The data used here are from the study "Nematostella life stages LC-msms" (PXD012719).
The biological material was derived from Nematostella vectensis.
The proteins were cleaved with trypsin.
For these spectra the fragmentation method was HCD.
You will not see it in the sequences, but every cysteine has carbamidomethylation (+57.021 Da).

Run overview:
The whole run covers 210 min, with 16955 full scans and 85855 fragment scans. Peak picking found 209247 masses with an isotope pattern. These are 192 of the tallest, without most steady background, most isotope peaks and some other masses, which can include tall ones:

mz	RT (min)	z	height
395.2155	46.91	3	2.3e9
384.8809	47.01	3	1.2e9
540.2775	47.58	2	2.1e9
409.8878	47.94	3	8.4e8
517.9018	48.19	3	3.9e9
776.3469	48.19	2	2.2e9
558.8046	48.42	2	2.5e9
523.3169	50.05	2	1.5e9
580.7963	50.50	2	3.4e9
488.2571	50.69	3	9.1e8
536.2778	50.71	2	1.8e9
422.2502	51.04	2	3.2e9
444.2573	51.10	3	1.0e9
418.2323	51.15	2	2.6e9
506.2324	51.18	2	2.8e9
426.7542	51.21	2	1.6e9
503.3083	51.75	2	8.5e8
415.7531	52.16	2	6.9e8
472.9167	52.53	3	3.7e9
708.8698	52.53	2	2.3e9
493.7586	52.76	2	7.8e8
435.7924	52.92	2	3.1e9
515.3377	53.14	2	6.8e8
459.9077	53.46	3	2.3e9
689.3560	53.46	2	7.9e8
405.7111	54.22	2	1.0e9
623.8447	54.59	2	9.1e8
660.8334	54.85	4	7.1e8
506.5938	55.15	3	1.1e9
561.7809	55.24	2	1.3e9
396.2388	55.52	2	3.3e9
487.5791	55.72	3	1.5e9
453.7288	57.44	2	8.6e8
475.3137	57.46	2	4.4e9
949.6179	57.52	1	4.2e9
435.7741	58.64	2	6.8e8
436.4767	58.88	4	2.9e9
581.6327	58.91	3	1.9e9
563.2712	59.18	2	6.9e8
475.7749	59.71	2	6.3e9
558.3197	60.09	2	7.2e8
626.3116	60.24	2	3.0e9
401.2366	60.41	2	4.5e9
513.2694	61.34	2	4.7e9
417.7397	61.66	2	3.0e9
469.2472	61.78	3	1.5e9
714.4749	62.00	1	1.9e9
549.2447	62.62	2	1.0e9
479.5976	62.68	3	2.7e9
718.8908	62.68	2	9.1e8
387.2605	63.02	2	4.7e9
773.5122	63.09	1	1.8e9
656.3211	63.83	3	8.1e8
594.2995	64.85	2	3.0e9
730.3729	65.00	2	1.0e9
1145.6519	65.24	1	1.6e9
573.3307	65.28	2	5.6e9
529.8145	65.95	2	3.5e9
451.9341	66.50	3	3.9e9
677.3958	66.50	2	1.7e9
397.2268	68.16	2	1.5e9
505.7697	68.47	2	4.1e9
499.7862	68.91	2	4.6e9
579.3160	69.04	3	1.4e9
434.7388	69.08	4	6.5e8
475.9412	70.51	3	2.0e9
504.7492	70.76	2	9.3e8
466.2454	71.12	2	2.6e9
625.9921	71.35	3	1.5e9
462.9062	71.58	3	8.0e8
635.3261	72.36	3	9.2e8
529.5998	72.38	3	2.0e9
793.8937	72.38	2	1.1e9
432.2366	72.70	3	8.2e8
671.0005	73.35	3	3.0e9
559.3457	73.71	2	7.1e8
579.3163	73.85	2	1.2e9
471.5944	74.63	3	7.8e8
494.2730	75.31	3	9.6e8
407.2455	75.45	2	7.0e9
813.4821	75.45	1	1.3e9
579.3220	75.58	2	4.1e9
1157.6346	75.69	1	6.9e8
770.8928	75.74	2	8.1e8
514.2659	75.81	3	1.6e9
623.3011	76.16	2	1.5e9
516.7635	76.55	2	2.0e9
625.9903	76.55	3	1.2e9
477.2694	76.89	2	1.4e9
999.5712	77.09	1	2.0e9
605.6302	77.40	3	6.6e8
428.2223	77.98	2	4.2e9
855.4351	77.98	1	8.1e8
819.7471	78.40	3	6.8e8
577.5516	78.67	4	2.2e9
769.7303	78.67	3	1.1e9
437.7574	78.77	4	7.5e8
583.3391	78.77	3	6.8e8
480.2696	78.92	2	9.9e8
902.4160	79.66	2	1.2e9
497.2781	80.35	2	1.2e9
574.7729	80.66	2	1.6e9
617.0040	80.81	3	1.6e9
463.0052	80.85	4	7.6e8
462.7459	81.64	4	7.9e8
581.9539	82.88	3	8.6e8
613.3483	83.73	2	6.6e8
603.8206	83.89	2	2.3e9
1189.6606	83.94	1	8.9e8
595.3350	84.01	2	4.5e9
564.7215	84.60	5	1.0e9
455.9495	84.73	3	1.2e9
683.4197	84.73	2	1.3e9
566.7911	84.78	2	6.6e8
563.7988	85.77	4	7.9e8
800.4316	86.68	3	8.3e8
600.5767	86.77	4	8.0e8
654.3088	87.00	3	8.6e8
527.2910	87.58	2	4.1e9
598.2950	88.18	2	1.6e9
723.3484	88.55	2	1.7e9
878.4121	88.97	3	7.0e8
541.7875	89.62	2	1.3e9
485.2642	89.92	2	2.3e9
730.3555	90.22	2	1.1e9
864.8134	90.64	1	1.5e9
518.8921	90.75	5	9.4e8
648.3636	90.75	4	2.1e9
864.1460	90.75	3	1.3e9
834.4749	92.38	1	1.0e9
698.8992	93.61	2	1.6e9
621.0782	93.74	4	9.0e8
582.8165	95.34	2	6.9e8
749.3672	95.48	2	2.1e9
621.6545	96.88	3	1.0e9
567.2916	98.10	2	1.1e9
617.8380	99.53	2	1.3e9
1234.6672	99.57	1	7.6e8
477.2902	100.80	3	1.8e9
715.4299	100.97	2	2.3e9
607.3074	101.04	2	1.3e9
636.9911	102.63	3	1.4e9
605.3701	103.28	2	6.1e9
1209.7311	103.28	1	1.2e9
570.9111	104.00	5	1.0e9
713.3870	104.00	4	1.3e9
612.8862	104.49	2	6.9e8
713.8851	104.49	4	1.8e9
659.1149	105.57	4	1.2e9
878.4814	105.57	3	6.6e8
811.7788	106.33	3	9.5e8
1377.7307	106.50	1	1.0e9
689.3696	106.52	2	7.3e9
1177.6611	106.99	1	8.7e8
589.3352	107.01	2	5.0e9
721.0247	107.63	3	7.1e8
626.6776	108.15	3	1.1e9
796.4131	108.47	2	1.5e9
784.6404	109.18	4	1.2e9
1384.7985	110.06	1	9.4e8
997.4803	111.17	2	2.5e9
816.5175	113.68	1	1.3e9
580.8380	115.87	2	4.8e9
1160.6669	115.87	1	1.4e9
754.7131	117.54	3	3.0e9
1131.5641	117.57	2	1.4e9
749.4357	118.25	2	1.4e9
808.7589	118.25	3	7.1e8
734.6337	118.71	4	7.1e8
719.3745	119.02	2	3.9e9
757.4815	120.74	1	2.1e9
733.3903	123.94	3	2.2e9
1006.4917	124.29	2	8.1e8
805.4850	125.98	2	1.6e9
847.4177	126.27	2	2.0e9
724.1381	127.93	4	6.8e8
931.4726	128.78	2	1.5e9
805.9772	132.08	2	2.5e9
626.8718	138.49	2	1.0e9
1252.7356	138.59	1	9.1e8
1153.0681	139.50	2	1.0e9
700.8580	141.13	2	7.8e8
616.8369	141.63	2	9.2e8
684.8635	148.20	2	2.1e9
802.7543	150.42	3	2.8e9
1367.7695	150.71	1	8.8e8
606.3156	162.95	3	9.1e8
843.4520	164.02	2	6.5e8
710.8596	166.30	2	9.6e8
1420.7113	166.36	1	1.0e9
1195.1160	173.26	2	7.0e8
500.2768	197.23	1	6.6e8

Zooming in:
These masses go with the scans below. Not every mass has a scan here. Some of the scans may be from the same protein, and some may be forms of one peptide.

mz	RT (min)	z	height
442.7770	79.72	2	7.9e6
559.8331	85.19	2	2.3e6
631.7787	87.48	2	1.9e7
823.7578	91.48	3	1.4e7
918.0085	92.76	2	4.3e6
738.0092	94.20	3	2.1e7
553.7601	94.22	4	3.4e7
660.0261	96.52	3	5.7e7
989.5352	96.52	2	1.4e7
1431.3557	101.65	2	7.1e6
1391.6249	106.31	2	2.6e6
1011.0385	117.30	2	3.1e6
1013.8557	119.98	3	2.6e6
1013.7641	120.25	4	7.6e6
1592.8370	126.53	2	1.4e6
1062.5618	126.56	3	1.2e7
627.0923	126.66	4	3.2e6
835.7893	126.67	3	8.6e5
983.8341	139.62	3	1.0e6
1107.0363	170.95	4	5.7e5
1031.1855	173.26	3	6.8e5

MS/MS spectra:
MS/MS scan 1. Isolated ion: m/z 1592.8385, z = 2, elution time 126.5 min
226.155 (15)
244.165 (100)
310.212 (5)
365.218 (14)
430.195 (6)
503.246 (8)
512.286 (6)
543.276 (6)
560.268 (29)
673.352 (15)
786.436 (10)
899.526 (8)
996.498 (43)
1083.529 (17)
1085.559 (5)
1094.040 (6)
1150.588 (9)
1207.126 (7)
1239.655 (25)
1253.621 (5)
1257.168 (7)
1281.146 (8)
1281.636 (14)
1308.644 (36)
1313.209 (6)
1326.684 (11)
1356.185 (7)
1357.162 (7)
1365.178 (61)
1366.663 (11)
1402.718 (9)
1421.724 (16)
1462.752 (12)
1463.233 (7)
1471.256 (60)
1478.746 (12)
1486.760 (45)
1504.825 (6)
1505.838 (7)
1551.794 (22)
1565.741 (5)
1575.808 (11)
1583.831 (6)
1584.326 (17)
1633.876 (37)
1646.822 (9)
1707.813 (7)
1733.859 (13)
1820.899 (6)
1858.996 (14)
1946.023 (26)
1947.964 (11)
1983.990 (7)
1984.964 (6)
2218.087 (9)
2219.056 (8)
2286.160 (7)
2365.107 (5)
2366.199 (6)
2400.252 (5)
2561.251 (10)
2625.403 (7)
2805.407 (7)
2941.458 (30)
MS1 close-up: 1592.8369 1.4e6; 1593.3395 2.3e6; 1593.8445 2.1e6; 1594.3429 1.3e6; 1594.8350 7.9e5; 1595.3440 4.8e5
Leading candidate: LVPAPVFSFYLNREPGASPGGELLLGGSDPK [90%]
Labelled peaks:
- 226.155: y(2)-18
- 244.165: y(2)
- 310.212: b(3)
- 365.218: internal-VPAP
- 503.246: y(5)
- 512.286: internal-PAPVF
- 560.268: y(6)
- 673.352: y(7)
- 786.436: y(8)
- 899.526: y(9)
- 1239.655: y(13)
- 1313.209: b(25)^2
- 1326.684: y(14)
- 1402.718: y(27)^2
- 1462.752: b(29)-17^2
- 1471.256: b(29)^2
- 1486.760: y(29)^2
- 1504.825: b(13)
- 1505.838: b(13) 13C
- 1551.794: y(17)
- 1583.831: parent-18^2
- 1584.326: parent-17^2
- 1633.876: b(14)
- 1858.996: b(17)
- 1946.023: b(18)
- 2286.160: b(22)
- 2625.403: b(25)

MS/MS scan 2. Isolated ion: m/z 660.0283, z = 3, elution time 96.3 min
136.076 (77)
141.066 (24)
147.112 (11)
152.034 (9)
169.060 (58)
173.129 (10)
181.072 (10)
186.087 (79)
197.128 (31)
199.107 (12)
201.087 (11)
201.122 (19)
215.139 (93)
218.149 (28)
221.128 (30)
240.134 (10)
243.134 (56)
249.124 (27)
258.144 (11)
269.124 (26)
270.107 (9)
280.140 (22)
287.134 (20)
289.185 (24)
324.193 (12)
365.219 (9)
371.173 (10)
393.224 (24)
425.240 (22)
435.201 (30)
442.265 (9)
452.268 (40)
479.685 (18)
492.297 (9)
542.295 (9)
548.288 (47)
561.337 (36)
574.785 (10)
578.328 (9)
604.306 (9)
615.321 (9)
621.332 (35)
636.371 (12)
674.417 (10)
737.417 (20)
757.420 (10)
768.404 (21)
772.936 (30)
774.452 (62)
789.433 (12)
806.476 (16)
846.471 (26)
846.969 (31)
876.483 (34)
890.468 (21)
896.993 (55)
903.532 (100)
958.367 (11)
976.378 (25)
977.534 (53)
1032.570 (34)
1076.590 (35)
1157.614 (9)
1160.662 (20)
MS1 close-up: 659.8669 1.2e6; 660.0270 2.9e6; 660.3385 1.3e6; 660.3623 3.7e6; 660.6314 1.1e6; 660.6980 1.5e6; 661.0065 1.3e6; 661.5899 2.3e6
Leading candidate: GQTFAEALKEPGLTFVAAK [99%]
Labelled peaks:
- 147.112: y(1)
- 169.060: b(2)-17
- 186.087: b(2)
- 201.122: y(2)-17
- 218.149: y(2)
- 269.124: b(3)-18
- 270.107: b(3)-17
- 287.134: b(3)
- 289.185: y(3)
- 442.265: internal-EALK
- 452.268: y(9)^2
- 636.371: y(6)
- 737.417: y(14)^2
- 772.936: y(15)^2
- 806.476: y(8)
- 846.471: y(16)^2
- 846.969: y(16)^2 13C
- 896.993: y(17)^2
- 903.532: y(9)
- 1032.570: y(10)
- 1160.662: y(11)

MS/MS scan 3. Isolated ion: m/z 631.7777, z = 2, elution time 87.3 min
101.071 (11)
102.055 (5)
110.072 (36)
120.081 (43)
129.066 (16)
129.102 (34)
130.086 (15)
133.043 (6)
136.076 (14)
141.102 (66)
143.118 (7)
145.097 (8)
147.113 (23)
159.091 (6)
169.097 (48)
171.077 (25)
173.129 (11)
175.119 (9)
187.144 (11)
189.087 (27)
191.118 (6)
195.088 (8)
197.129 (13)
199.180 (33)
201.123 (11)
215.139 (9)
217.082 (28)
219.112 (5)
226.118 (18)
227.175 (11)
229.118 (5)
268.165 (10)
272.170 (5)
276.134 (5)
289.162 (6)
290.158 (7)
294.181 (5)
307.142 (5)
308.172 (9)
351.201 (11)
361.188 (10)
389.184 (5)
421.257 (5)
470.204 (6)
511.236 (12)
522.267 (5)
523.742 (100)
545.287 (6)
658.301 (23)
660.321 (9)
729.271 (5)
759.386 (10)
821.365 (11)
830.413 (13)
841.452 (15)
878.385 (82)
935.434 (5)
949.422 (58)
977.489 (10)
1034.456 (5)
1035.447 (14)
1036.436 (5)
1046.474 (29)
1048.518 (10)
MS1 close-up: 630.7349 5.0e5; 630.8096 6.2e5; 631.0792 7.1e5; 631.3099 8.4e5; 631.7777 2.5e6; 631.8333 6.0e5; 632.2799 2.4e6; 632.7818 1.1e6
Leading candidate: TDPAGYFCGFK [99%]
Labelled peaks:
- 101.071: internal-AG-28
- 120.081: imm(F)
- 129.066: internal-AG
- 129.102: y(1)-18
- 130.086: y(1)-17
- 133.043: imm(C(cam))
- 136.076: imm(Y)
- 141.102: internal-PA-28
- 147.113: y(1)
- 169.097: internal-PA
- 189.087: a(2)
- 217.082: b(2)
- 226.118: internal-PAG
- 294.181: y(2)
- 351.201: y(3)
- 389.184: internal-PAGY
- 511.236: y(4)
- 523.742: y(9)^2
- 658.301: y(5)
- 821.365: y(6)
- 878.385: y(7)
- 949.422: y(8)
- 1046.474: y(9)

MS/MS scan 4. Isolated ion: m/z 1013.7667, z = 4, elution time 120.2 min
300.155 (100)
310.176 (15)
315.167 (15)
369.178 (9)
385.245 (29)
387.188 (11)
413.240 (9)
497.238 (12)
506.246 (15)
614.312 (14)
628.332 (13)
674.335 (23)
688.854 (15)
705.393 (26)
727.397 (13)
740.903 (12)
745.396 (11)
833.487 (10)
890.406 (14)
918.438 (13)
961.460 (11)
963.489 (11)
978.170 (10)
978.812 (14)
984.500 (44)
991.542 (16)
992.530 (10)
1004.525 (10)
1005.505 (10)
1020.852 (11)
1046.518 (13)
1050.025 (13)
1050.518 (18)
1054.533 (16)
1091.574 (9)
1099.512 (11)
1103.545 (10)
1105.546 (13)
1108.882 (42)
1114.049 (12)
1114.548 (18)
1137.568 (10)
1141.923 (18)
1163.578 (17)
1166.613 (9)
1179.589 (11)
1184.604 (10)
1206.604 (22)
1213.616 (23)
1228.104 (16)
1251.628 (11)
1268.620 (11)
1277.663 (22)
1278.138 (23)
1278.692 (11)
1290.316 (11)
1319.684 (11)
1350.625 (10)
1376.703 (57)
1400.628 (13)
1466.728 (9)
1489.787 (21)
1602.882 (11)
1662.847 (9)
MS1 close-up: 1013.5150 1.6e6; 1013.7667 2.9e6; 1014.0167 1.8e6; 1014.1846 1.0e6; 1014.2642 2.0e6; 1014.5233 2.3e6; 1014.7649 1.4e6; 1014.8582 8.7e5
Leading candidate: IADISQVYTQNAEMRPLGCGMILIGIDEEKGPQLYK with an M+1 precursor [90%]
Labelled peaks:
- 300.155: b(3)
- 310.176: y(2)
- 315.167: internal-SQV
- 369.178: internal-EEK-18
- 385.245: a(4)
- 387.188: internal-EEK
- 413.240: b(4)
- 628.332: b(6)
- 688.854: y(12)^2
- 705.393: y(6)
- 727.397: b(7)
- 745.396: y(13)^2
- 833.487: y(7)
- 978.170: y(26)^3
- 1020.852: y(27)^3
- 1054.533: y(28)^3
- 1091.574: y(9)
- 1108.882: y(29)^3
- 1141.923: y(30)^3
- 1184.604: y(31)^3
- 1206.604: y(10)
- 1213.616: y(32)^3
- 1319.684: y(11)
- 1376.703: y(12)
- 1466.728: y(26)^2
- 1489.787: y(13)
- 1602.882: y(14)
- 1662.847: y(29)^2

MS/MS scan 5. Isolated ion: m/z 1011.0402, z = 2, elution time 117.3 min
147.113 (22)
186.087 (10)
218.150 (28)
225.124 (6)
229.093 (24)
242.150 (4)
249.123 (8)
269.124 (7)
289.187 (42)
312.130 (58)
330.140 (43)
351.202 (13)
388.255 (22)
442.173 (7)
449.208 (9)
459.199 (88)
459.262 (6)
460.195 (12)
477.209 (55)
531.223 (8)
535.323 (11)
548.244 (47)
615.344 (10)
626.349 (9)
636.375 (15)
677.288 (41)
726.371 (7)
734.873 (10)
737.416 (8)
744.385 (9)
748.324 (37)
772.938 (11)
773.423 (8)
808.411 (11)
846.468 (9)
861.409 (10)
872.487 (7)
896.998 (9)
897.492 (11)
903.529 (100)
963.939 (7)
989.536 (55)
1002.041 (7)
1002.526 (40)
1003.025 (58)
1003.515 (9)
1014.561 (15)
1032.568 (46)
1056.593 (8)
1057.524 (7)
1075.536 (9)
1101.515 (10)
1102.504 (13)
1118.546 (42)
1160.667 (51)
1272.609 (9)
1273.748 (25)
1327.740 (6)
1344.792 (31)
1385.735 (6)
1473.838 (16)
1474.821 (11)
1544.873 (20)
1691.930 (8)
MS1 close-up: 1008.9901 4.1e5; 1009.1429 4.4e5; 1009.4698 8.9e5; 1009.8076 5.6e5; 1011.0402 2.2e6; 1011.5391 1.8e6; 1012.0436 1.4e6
Compared with scan 2, the neutral mass is about 43.00 Da heavier. Shared peaks include scan 2's y(6), y(9), y(10), y(11), y(14)^2, y(15)^2, y(16)^2 and y(17)^2. Shifted by that mass: scan 2's b(2) to 229.093, b(3) to 330.140.
Leading candidate: [Carbamyl]-GQTFAEALKEPGLTFVAAK [90%]
Labelled peaks:
- 147.113: y(1)
- 218.150: y(2)
- 229.093: b(2)
- 242.150: internal-VAA
- 249.123: internal-TF
- 289.187: y(3)
- 312.130: b(3)-18
- 330.140: b(3)
- 388.255: y(4)
- 459.199: b(4)-18
- 477.209: b(4)
- 531.223: b(5)-17
- 535.323: y(5)
- 548.244: b(5)
- 636.375: y(6)
- 677.288: b(6)
- 734.873: b(14)-18^2
- 737.416: y(14)^2
- 748.324: b(7)
- 772.938: y(15)^2
- 808.411: b(15)-18^2
- 846.468: y(16)^2
- 861.409: b(8)
- 896.998: y(17)^2
- 897.492: y(17)^2 13C
- 903.529: y(9)
- 1002.041: parent-18^2
- 1002.526: parent-17^2
- 1003.025: parent-17^2 13C
- 1014.561: y(10)-18
- 1032.568: y(10)
- 1101.515: b(10)-17
- 1118.546: b(10)
- 1160.667: y(11)
- 1272.609: b(12)
- 1273.748: y(12)
- 1344.792: y(13)
- 1473.838: y(14)
- 1544.873: y(15)
- 1691.930: y(16)

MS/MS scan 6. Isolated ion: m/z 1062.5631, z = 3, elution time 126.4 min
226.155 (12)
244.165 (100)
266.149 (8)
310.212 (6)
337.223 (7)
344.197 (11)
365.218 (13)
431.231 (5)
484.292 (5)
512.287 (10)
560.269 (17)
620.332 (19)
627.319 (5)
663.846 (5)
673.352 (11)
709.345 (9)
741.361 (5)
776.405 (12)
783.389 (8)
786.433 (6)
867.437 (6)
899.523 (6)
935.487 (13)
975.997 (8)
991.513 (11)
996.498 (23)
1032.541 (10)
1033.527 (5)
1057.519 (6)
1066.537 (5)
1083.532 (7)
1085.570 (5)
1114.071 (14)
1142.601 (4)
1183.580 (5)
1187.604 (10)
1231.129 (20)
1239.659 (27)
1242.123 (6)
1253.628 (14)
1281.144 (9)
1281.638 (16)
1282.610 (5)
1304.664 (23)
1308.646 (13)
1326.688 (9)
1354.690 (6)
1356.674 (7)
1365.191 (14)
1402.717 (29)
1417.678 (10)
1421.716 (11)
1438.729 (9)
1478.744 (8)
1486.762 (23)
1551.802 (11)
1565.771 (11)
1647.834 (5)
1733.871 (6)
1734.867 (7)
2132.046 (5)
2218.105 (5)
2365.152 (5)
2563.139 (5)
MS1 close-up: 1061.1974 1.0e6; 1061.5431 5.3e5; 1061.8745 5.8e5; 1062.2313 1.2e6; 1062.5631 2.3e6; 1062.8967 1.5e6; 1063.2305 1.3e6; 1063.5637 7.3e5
Leading candidate: LVPAPVFSFYLNREPGASPGGELLLGGSDPK with an M+1 precursor [99%]
Labelled peaks:
- 226.155: y(2)-18
- 244.165: y(2)
- 266.149: internal-PAP
- 310.212: b(3)
- 344.197: internal-PVF
- 365.218: internal-VPAP
- 431.231: internal-PVFS
- 512.287: internal-PAPVF
- 560.269: y(6)
- 620.332: y(13)^2
- 663.846: y(14)^2
- 673.352: y(7)
- 741.361: internal-PVFSFY
- 776.405: y(17)^2
- 786.433: y(8)
- 899.523: y(9)
- 975.997: y(20)^2
- 991.513: y(29)^3
- 1032.541: y(21)^2
- 1114.071: y(22)^2
- 1142.601: y(12)
- 1187.604: y(23)^2
- 1231.129: y(24)^2
- 1239.659: y(13)
- 1304.664: y(25)^2
- 1326.688: y(14)
- 1402.717: y(27)^2
- 1486.762: y(29)^2
- 1551.802: y(17)

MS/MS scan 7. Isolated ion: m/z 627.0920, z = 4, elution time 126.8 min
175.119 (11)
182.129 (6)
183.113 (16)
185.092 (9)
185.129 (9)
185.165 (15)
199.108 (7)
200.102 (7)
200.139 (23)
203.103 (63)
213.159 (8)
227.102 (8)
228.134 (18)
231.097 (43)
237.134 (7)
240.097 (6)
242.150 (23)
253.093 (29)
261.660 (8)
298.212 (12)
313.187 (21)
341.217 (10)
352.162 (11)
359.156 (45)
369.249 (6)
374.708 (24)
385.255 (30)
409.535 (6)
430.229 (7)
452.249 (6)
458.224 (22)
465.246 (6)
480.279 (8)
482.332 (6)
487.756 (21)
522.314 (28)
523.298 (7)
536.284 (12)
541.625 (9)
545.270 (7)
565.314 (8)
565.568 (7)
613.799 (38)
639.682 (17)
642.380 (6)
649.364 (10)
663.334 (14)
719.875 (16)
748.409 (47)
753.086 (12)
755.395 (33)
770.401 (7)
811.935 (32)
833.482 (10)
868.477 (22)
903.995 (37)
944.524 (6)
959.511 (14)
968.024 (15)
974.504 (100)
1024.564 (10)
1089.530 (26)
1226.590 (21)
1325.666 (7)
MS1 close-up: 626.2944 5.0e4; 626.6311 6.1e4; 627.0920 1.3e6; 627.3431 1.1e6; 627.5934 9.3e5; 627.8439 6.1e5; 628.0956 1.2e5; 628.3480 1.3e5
Leading candidate: TEQVIQALLALVHDPEPEHPLR [99%]
Labelled peaks:
- 175.119: y(1)
- 185.129: internal-AL
- 185.165: internal-VI-28
- 199.108: internal-PE-28
- 200.102: internal-QA
- 200.139: internal-QV-28
- 203.103: a(2)
- 213.159: internal-VI
- 227.102: internal-PE
- 228.134: internal-QV
- 231.097: b(2)
- 237.134: internal-VH
- 242.150: internal-IQ
- 253.093: internal-HD
- 261.660: y(4)^2
- 298.212: internal-ALL
- 313.187: internal-IQA
- 341.217: internal-QVI
- 352.162: internal-VHD
- 359.156: b(3)
- 369.249: internal-ALLA
- 374.708: y(6)^2
- 385.255: y(3)
- 409.535: y(10)^3
- 430.229: a(4)
- 458.224: b(4)
- 465.246: internal-LVHD
- 487.756: y(8)^2
- 522.314: y(4)
- 541.625: y(14)^3
- 545.270: y(9)^2
- 613.799: y(10)^2
- 663.334: y(11)^2
- 719.875: y(12)^2
- 748.409: y(6)
- 755.395: y(13)^2
- 770.401: b(7)
- 811.935: y(14)^2
- 868.477: y(15)^2
- 903.995: y(16)^2
- 959.511: y(17)-17^2
- 968.024: y(17)^2
- 974.504: y(8)
- 1024.564: y(18)^2
- 1089.530: y(9)
- 1226.590: y(10)
- 1325.666: y(11)

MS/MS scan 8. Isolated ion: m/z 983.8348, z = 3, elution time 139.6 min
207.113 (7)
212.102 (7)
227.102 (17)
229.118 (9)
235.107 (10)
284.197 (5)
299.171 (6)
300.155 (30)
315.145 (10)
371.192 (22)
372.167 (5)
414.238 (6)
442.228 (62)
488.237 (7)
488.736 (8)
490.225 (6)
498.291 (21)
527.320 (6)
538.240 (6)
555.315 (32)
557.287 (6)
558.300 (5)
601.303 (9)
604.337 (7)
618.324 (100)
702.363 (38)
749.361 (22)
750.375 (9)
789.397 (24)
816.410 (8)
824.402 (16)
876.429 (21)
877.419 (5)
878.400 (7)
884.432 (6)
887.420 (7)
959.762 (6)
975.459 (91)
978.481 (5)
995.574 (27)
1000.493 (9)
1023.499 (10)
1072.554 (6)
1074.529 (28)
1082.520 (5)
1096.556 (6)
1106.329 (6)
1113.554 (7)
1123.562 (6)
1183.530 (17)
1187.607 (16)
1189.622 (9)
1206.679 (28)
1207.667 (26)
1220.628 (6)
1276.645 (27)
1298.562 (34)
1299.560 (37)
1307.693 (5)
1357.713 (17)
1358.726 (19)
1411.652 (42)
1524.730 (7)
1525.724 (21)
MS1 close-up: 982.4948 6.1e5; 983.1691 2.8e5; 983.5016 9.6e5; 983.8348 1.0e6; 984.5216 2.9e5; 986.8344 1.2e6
Leading candidate: DVKVDESNILYWQGLIVPEMPPYNK with an M+2 precursor [99%]
Labelled peaks:
- 284.197: internal-GLI
- 299.171: internal-QGL
- 372.167: internal-WQG
- 488.237: y(8)^2
- 488.736: y(8)^2 13C
- 557.287: b(5)
- 601.303: y(5)-17
- 618.324: y(5)
- 749.361: y(6)
- 824.402: b(14)^2
- 878.400: y(7)
- 887.420: b(8)
- 975.459: y(8)
- 1000.493: b(9)
- 1074.529: y(9)
- 1096.556: b(10)-17
- 1187.607: y(10)
- 1276.645: b(11)
- 1357.713: y(12)
- 1358.726: y(12) 13C

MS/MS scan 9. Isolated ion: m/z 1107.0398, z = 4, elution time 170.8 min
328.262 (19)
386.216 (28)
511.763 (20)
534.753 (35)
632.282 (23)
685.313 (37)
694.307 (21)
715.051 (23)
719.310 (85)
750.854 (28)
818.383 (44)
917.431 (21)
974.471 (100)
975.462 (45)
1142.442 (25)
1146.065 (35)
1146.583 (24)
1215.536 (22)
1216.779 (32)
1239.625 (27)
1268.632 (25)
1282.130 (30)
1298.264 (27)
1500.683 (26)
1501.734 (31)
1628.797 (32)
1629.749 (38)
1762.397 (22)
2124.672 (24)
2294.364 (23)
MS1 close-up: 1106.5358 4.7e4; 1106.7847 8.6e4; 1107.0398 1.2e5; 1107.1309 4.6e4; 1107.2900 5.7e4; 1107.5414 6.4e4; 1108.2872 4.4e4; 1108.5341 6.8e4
Leading candidate: HAWTFNETVETAISCLSSVLSADFKPSELEVGVVSMDNPR with an M+2 precursor [90%]
Labelled peaks:
- 386.216: y(3)
- 534.753: b(9)-18^2
- 632.282: y(5)
- 685.313: b(12)-18^2
- 694.307: b(12)^2
- 719.310: y(6)
- 750.854: b(13)^2
- 818.383: y(7)
- 917.431: y(8)
- 974.471: y(9)
- 1215.536: b(10)
- 1282.130: y(24)^2
- 1500.683: b(13)
- 1628.797: y(15)

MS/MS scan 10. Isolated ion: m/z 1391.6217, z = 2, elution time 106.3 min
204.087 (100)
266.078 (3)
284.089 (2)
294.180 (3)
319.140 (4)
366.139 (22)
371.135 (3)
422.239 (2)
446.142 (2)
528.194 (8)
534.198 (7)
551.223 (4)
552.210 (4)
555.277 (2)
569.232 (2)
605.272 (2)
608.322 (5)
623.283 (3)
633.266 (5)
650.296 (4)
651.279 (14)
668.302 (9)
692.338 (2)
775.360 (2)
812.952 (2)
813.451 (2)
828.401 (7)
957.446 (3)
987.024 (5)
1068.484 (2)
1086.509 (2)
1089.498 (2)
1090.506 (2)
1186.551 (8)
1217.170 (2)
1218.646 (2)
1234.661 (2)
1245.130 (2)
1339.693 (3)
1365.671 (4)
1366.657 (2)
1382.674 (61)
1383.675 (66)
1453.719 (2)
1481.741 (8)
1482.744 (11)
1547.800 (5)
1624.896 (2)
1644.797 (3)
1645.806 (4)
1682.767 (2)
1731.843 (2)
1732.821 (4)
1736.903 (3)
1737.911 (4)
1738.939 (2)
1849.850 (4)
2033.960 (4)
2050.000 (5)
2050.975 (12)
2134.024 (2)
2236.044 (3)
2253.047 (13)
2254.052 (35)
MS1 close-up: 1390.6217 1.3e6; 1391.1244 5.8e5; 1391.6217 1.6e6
Leading candidate: none found

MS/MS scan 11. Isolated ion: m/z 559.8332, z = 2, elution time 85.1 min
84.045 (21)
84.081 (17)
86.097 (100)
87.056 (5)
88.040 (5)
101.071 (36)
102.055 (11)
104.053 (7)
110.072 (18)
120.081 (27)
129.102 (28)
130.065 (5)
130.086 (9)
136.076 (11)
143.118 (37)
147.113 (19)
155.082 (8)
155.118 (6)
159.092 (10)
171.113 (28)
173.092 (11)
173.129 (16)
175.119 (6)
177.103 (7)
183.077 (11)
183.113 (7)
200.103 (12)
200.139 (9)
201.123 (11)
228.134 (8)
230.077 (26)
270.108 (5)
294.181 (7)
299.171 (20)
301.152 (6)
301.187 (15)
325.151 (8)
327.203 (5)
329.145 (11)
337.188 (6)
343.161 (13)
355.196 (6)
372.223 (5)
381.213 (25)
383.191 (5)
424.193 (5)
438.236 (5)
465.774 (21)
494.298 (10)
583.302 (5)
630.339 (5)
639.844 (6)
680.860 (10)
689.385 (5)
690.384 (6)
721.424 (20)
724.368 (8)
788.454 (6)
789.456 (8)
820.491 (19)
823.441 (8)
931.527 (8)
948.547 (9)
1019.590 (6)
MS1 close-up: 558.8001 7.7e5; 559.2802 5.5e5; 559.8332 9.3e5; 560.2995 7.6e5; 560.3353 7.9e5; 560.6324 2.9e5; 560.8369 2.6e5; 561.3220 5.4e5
Leading candidate: VAQVNLISFK [99%]
Labelled peaks:
- 84.045: imm(Q-17)
- 84.081: imm(K-17)
- 86.097: imm(L/I)
- 87.056: imm(N)
- 101.071: imm(Q)
- 120.081: imm(F)
- 129.102: y(1)-18
- 130.086: y(1)-17
- 143.118: a(2)
- 147.113: y(1)
- 171.113: b(2)
- 173.129: internal-IS-28
- 183.113: internal-IS-18
- 200.103: internal-AQ
- 200.139: internal-QV-28
- 201.123: internal-IS
- 228.134: internal-QV
- 294.181: y(2)
- 299.171: b(3)
- 327.203: internal-VNL
- 381.213: y(3)
- 465.774: y(8)-18^2
- 494.298: y(4)
- 721.424: y(6)
- 820.491: y(7)
- 931.527: y(8)-17
- 948.547: y(8)
- 1019.590: y(9)

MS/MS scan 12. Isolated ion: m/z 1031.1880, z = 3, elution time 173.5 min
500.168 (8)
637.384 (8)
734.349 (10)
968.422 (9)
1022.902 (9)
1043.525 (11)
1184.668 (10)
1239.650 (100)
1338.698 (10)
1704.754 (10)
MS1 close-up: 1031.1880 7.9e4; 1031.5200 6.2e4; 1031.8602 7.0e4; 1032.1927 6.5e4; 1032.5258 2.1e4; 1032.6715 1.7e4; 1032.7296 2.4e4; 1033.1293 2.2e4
Leading candidate: FDGILGMGFSSISVDQVVPVFYDMVLQK [60%]
Labelled peaks:
- 734.349: b(7)
- 1043.525: y(8)
- 1239.650: y(10)
- 1338.698: y(11)

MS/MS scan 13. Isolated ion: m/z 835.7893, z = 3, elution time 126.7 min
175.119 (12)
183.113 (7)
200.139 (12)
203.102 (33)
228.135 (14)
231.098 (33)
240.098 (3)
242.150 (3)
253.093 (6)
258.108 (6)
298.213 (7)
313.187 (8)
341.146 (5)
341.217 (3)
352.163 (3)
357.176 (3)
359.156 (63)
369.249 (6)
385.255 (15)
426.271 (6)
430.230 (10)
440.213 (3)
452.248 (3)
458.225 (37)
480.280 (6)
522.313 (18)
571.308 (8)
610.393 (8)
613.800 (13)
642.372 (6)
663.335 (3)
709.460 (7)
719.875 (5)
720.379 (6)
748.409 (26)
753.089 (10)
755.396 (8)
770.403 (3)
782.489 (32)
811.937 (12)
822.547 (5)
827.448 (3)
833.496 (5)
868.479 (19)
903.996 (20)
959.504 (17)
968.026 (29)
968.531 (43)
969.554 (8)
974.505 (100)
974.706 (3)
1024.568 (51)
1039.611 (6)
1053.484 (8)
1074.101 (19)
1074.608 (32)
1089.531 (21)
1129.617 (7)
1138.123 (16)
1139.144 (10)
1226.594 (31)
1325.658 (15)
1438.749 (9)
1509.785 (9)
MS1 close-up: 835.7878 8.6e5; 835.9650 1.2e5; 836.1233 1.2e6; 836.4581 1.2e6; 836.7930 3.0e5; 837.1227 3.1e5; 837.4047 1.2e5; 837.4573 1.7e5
Same neutral mass as scan 7, in a different charge state and at about the same time. The peaks in common include that scan's y(11)^2, y(12)^2, y(13)^2, y(14)^2, y(15)^2, y(16)^2, y(17)^2 and y(18)^2.
Leading candidate: TEQVIQALLALVHDPEPEHPLR [99%]
Labelled peaks:
- 175.119: y(1)
- 200.139: internal-QV-28
- 203.102: a(2)
- 228.135: internal-QV
- 231.098: b(2)
- 240.098: internal-EQ-18
- 242.150: internal-IQ
- 253.093: internal-HD
- 258.108: internal-EQ
- 298.213: internal-ALL
- 313.187: internal-IQA
- 341.146: b(3)-18
- 341.217: internal-QVI
- 352.163: internal-VHD
- 357.176: internal-EQV
- 359.156: b(3)
- 369.249: internal-ALLA
- 385.255: y(3)
- 426.271: internal-IQAL
- 430.230: a(4)
- 440.213: b(4)-18
- 458.225: b(4)
- 522.313: y(4)
- 571.308: b(5)
- 613.800: y(10)^2
- 663.335: y(11)^2
- 719.875: y(12)^2
- 720.379: y(12)^2 13C
- 748.409: y(6)
- 755.396: y(13)^2
- 770.403: b(7)
- 811.937: y(14)^2
- 868.479: y(15)^2
- 903.996: y(16)^2
- 959.504: y(17)-17^2
- 968.026: y(17)^2
- 968.531: y(17)^2 13C
- 974.505: y(8)
- 1024.568: y(18)^2
- 1074.101: y(19)^2
- 1074.608: y(19)^2 13C
- 1089.531: y(9)
- 1129.617: y(20)-17^2
- 1138.123: y(20)^2
- 1226.594: y(10)
- 1325.658: y(11)
- 1438.749: y(12)
- 1509.785: y(13)

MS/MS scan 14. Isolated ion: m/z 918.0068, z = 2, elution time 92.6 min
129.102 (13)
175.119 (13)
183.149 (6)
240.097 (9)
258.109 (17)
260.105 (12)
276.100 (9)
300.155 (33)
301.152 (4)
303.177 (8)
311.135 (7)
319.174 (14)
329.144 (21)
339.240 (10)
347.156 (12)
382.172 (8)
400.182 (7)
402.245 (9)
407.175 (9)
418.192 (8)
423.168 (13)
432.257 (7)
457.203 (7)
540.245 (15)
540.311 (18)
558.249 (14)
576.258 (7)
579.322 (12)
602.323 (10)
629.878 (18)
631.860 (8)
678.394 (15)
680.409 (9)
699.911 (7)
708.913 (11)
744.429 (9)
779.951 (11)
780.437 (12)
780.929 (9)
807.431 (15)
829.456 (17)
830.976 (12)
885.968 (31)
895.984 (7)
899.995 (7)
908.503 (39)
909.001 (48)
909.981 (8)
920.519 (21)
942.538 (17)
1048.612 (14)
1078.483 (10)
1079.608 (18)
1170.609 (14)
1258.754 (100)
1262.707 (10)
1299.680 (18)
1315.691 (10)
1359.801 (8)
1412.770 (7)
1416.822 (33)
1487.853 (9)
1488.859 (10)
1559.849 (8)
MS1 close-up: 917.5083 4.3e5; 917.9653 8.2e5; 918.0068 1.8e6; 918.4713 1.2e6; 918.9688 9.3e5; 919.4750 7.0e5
Leading candidate: SSTAAGTPLKLEVFISGR with an M+1 precursor [99%]
Labelled peaks:
- 175.119: y(1)
- 258.109: b(3)-18
- 301.152: internal-TAAG
- 319.174: y(3)
- 329.144: b(4)-18
- 339.240: internal-PLK
- 347.156: b(4)
- 400.182: b(5)-18
- 418.192: b(5)
- 432.257: y(4)
- 457.203: b(6)-18
- 558.249: b(7)-18
- 576.258: b(7)
- 579.322: y(5)
- 629.878: y(11)^2
- 678.394: y(6)
- 680.409: y(12)^2
- 699.911: y(13)-18^2
- 708.913: y(13)^2
- 744.429: y(14)^2
- 779.951: y(15)^2
- 807.431: y(7)
- 908.503: parent-18^2
- 909.001: parent-17^2
- 920.519: y(8)
- 1048.612: y(9)
- 1258.754: y(11)
- 1359.801: y(12)
- 1416.822: y(13)
- 1487.853: y(14)
- 1488.859: y(14) 13C

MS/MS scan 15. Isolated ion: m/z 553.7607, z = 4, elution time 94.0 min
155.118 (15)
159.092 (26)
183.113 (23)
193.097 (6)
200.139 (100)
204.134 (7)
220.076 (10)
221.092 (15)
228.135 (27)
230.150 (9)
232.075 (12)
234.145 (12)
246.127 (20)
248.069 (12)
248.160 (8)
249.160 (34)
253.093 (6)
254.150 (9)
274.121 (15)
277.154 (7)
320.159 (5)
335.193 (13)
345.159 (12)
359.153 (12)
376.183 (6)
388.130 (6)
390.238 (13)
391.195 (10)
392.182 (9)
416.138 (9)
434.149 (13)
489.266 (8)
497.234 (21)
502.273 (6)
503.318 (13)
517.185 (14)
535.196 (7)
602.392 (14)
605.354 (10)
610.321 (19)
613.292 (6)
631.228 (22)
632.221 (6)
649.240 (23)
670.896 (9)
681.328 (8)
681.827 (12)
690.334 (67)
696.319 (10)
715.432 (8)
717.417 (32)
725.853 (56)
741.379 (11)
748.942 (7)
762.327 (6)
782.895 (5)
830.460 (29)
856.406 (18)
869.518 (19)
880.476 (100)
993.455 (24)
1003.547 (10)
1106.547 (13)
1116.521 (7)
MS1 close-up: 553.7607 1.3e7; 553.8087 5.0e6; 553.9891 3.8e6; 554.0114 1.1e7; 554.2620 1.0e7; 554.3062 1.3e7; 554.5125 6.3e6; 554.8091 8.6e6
Leading candidate: CSWTNIACLLHDKYDSTK [99%]
Labelled peaks:
- 159.092: y(3)-18^2
- 220.076: a(2)
- 230.150: y(2)-18
- 248.069: b(2)
- 248.160: y(2)
- 335.193: y(3)
- 345.159: internal-IAC
- 416.138: b(3)-18
- 434.149: b(3)
- 497.234: y(8)^2
- 517.185: b(4)-18
- 535.196: b(4)
- 610.321: y(10)^2
- 631.228: b(5)-18
- 649.240: b(5)
- 681.328: y(11)-18^2
- 681.827: y(11)-17^2
- 690.334: y(11)^2
- 725.853: y(12)^2
- 741.379: y(6)
- 762.327: b(6)
- 856.406: y(7)
- 993.455: y(8)
- 1106.547: y(9)

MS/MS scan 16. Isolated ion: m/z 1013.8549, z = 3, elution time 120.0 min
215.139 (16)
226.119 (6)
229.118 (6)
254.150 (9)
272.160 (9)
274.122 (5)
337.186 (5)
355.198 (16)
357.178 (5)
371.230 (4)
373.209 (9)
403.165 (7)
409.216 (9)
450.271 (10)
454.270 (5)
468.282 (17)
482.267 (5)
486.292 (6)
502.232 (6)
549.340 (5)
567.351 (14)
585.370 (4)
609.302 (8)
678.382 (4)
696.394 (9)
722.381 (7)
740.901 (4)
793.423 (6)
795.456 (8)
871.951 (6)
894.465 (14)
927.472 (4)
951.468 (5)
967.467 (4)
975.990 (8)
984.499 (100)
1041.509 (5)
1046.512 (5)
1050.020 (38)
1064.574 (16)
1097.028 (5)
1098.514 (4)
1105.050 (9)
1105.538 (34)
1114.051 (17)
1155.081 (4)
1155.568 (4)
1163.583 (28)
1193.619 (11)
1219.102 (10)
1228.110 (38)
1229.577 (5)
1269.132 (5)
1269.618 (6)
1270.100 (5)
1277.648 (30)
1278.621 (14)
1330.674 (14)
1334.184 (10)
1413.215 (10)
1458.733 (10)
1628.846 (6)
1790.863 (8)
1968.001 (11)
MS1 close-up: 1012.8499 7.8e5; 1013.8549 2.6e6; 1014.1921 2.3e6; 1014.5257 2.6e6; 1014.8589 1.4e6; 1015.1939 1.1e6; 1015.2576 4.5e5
Leading candidate: TIGTLVEVQMPQNGIQHEGITALAESFR [99%]
Labelled peaks:
- 215.139: b(2)
- 226.119: internal-PQ
- 229.118: internal-VE
- 254.150: b(3)-18
- 272.160: b(3)
- 355.198: b(4)-18
- 357.178: internal-EVQ
- 371.230: internal-GTLV
- 373.209: b(4)
- 409.216: y(3)
- 468.282: b(5)-18
- 486.292: b(5)
- 567.351: b(6)-18
- 585.370: b(6)
- 609.302: y(5)
- 696.394: b(7)-18
- 722.381: y(6)
- 793.423: y(7)
- 795.456: b(8)-18
- 871.951: y(16)^2
- 894.465: y(8)
- 927.472: y(17)-17^2
- 975.990: y(18)-17^2
- 984.499: y(18)^2
- 1041.509: y(19)-17^2
- 1050.020: y(19)^2
- 1064.574: y(10)
- 1105.050: y(20)-18^2
- 1105.538: y(20)-17^2
- 1114.051: y(20)^2
- 1155.081: y(21)-17^2
- 1163.583: y(21)^2
- 1193.619: y(11)
- 1219.102: y(22)-18^2
- 1228.110: y(22)^2
- 1269.132: y(23)-17^2
- 1277.648: y(23)^2
- 1330.674: y(12)
- 1334.184: y(24)^2
- 1413.215: y(26)^2
- 1458.733: y(13)
- 1628.846: y(15)
- 1968.001: y(18)

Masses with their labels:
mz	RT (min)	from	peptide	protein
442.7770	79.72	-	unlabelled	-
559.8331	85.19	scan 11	VAQVNLISFK	Ran GTPase-activating protein 1 (A7SXB3)
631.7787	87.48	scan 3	TDPAGYFCGFK	Proteasome subunit alpha type (A7RIX7)
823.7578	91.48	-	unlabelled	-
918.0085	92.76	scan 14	SSTAAGTPLKLEVFISGR with an M+1 precursor	Ran GTPase-activating protein 1 (A7SXB3)
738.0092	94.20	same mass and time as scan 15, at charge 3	CSWTNIACLLHDKYDSTK	Peptidase A1 domain-containing protein (A7RH56)
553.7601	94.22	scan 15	CSWTNIACLLHDKYDSTK	Peptidase A1 domain-containing protein (A7RH56)
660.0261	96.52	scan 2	GQTFAEALKEPGLTFVAAK	Peptidase A1 domain-containing protein (A7RH56)
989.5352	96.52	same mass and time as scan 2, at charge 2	GQTFAEALKEPGLTFVAAK	Peptidase A1 domain-containing protein (A7RH56)
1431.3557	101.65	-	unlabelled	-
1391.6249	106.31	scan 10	unlabelled	-
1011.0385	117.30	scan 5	[Carbamyl]-GQTFAEALKEPGLTFVAAK	Peptidase A1 domain-containing protein (A7RH56)
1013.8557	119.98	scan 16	TIGTLVEVQMPQNGIQHEGITALAESFR	Ran GTPase-activating protein 1 (A7SXB3)
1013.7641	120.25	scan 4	IADISQVYTQNAEMRPLGCGMILIGIDEEKGPQLYK with an M+1 precursor	Proteasome subunit alpha type (A7RIX7)
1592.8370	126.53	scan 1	LVPAPVFSFYLNREPGASPGGELLLGGSDPK	Peptidase A1 domain-containing protein (A7RH56)
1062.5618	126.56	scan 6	LVPAPVFSFYLNREPGASPGGELLLGGSDPK with an M+1 precursor	Peptidase A1 domain-containing protein (A7RH56)
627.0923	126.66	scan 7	TEQVIQALLALVHDPEPEHPLR	E2 ubiquitin-conjugating enzyme (A7SRR4)
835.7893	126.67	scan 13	TEQVIQALLALVHDPEPEHPLR	E2 ubiquitin-conjugating enzyme (A7SRR4)
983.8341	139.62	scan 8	DVKVDESNILYWQGLIVPEMPPYNK with an M+2 precursor	E2 ubiquitin-conjugating enzyme (A7SRR4)
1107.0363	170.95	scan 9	HAWTFNETVETAISCLSSVLSADFKPSELEVGVVSMDNPR with an M+2 precursor	Proteasome subunit alpha type (A7RIX7)
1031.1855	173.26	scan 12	FDGILGMGFSSISVDQVVPVFYDMVLQK (uncertain)	Peptidase A1 domain-containing protein (A7RH56), if the peptide is right

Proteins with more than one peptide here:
- Scans 1, 2, 5, 6 and 15: 3 peptides of Peptidase A1 domain-containing protein (NEMVEDRAFT_v1g81470, A7RH56). These scans cover residues 82-99, 137-155 and 184-214 of its 370 residues. Scan 12 may belong here too.
- Scans 3, 4 and 9: 3 peptides of Proteasome subunit alpha type (NEMVEDRAFT_v1g238636, A7RIX7). These scans cover residues 118-164 and 187-226 of its 246 residues.
- Scans 7, 8 and 13: 2 peptides of E2 ubiquitin-conjugating enzyme (NEMVEDRAFT_v1g235862, A7SRR4). These scans cover residues 24-48 and 101-122 of its 154 residues.
- Scans 11, 14 and 16: 3 peptides of Ran GTPase-activating protein 1 (NEMVEDRAFT_v1g218953, A7SXB3). These scans cover residues 20-29, 175-192 and 209-236 of its 355 residues.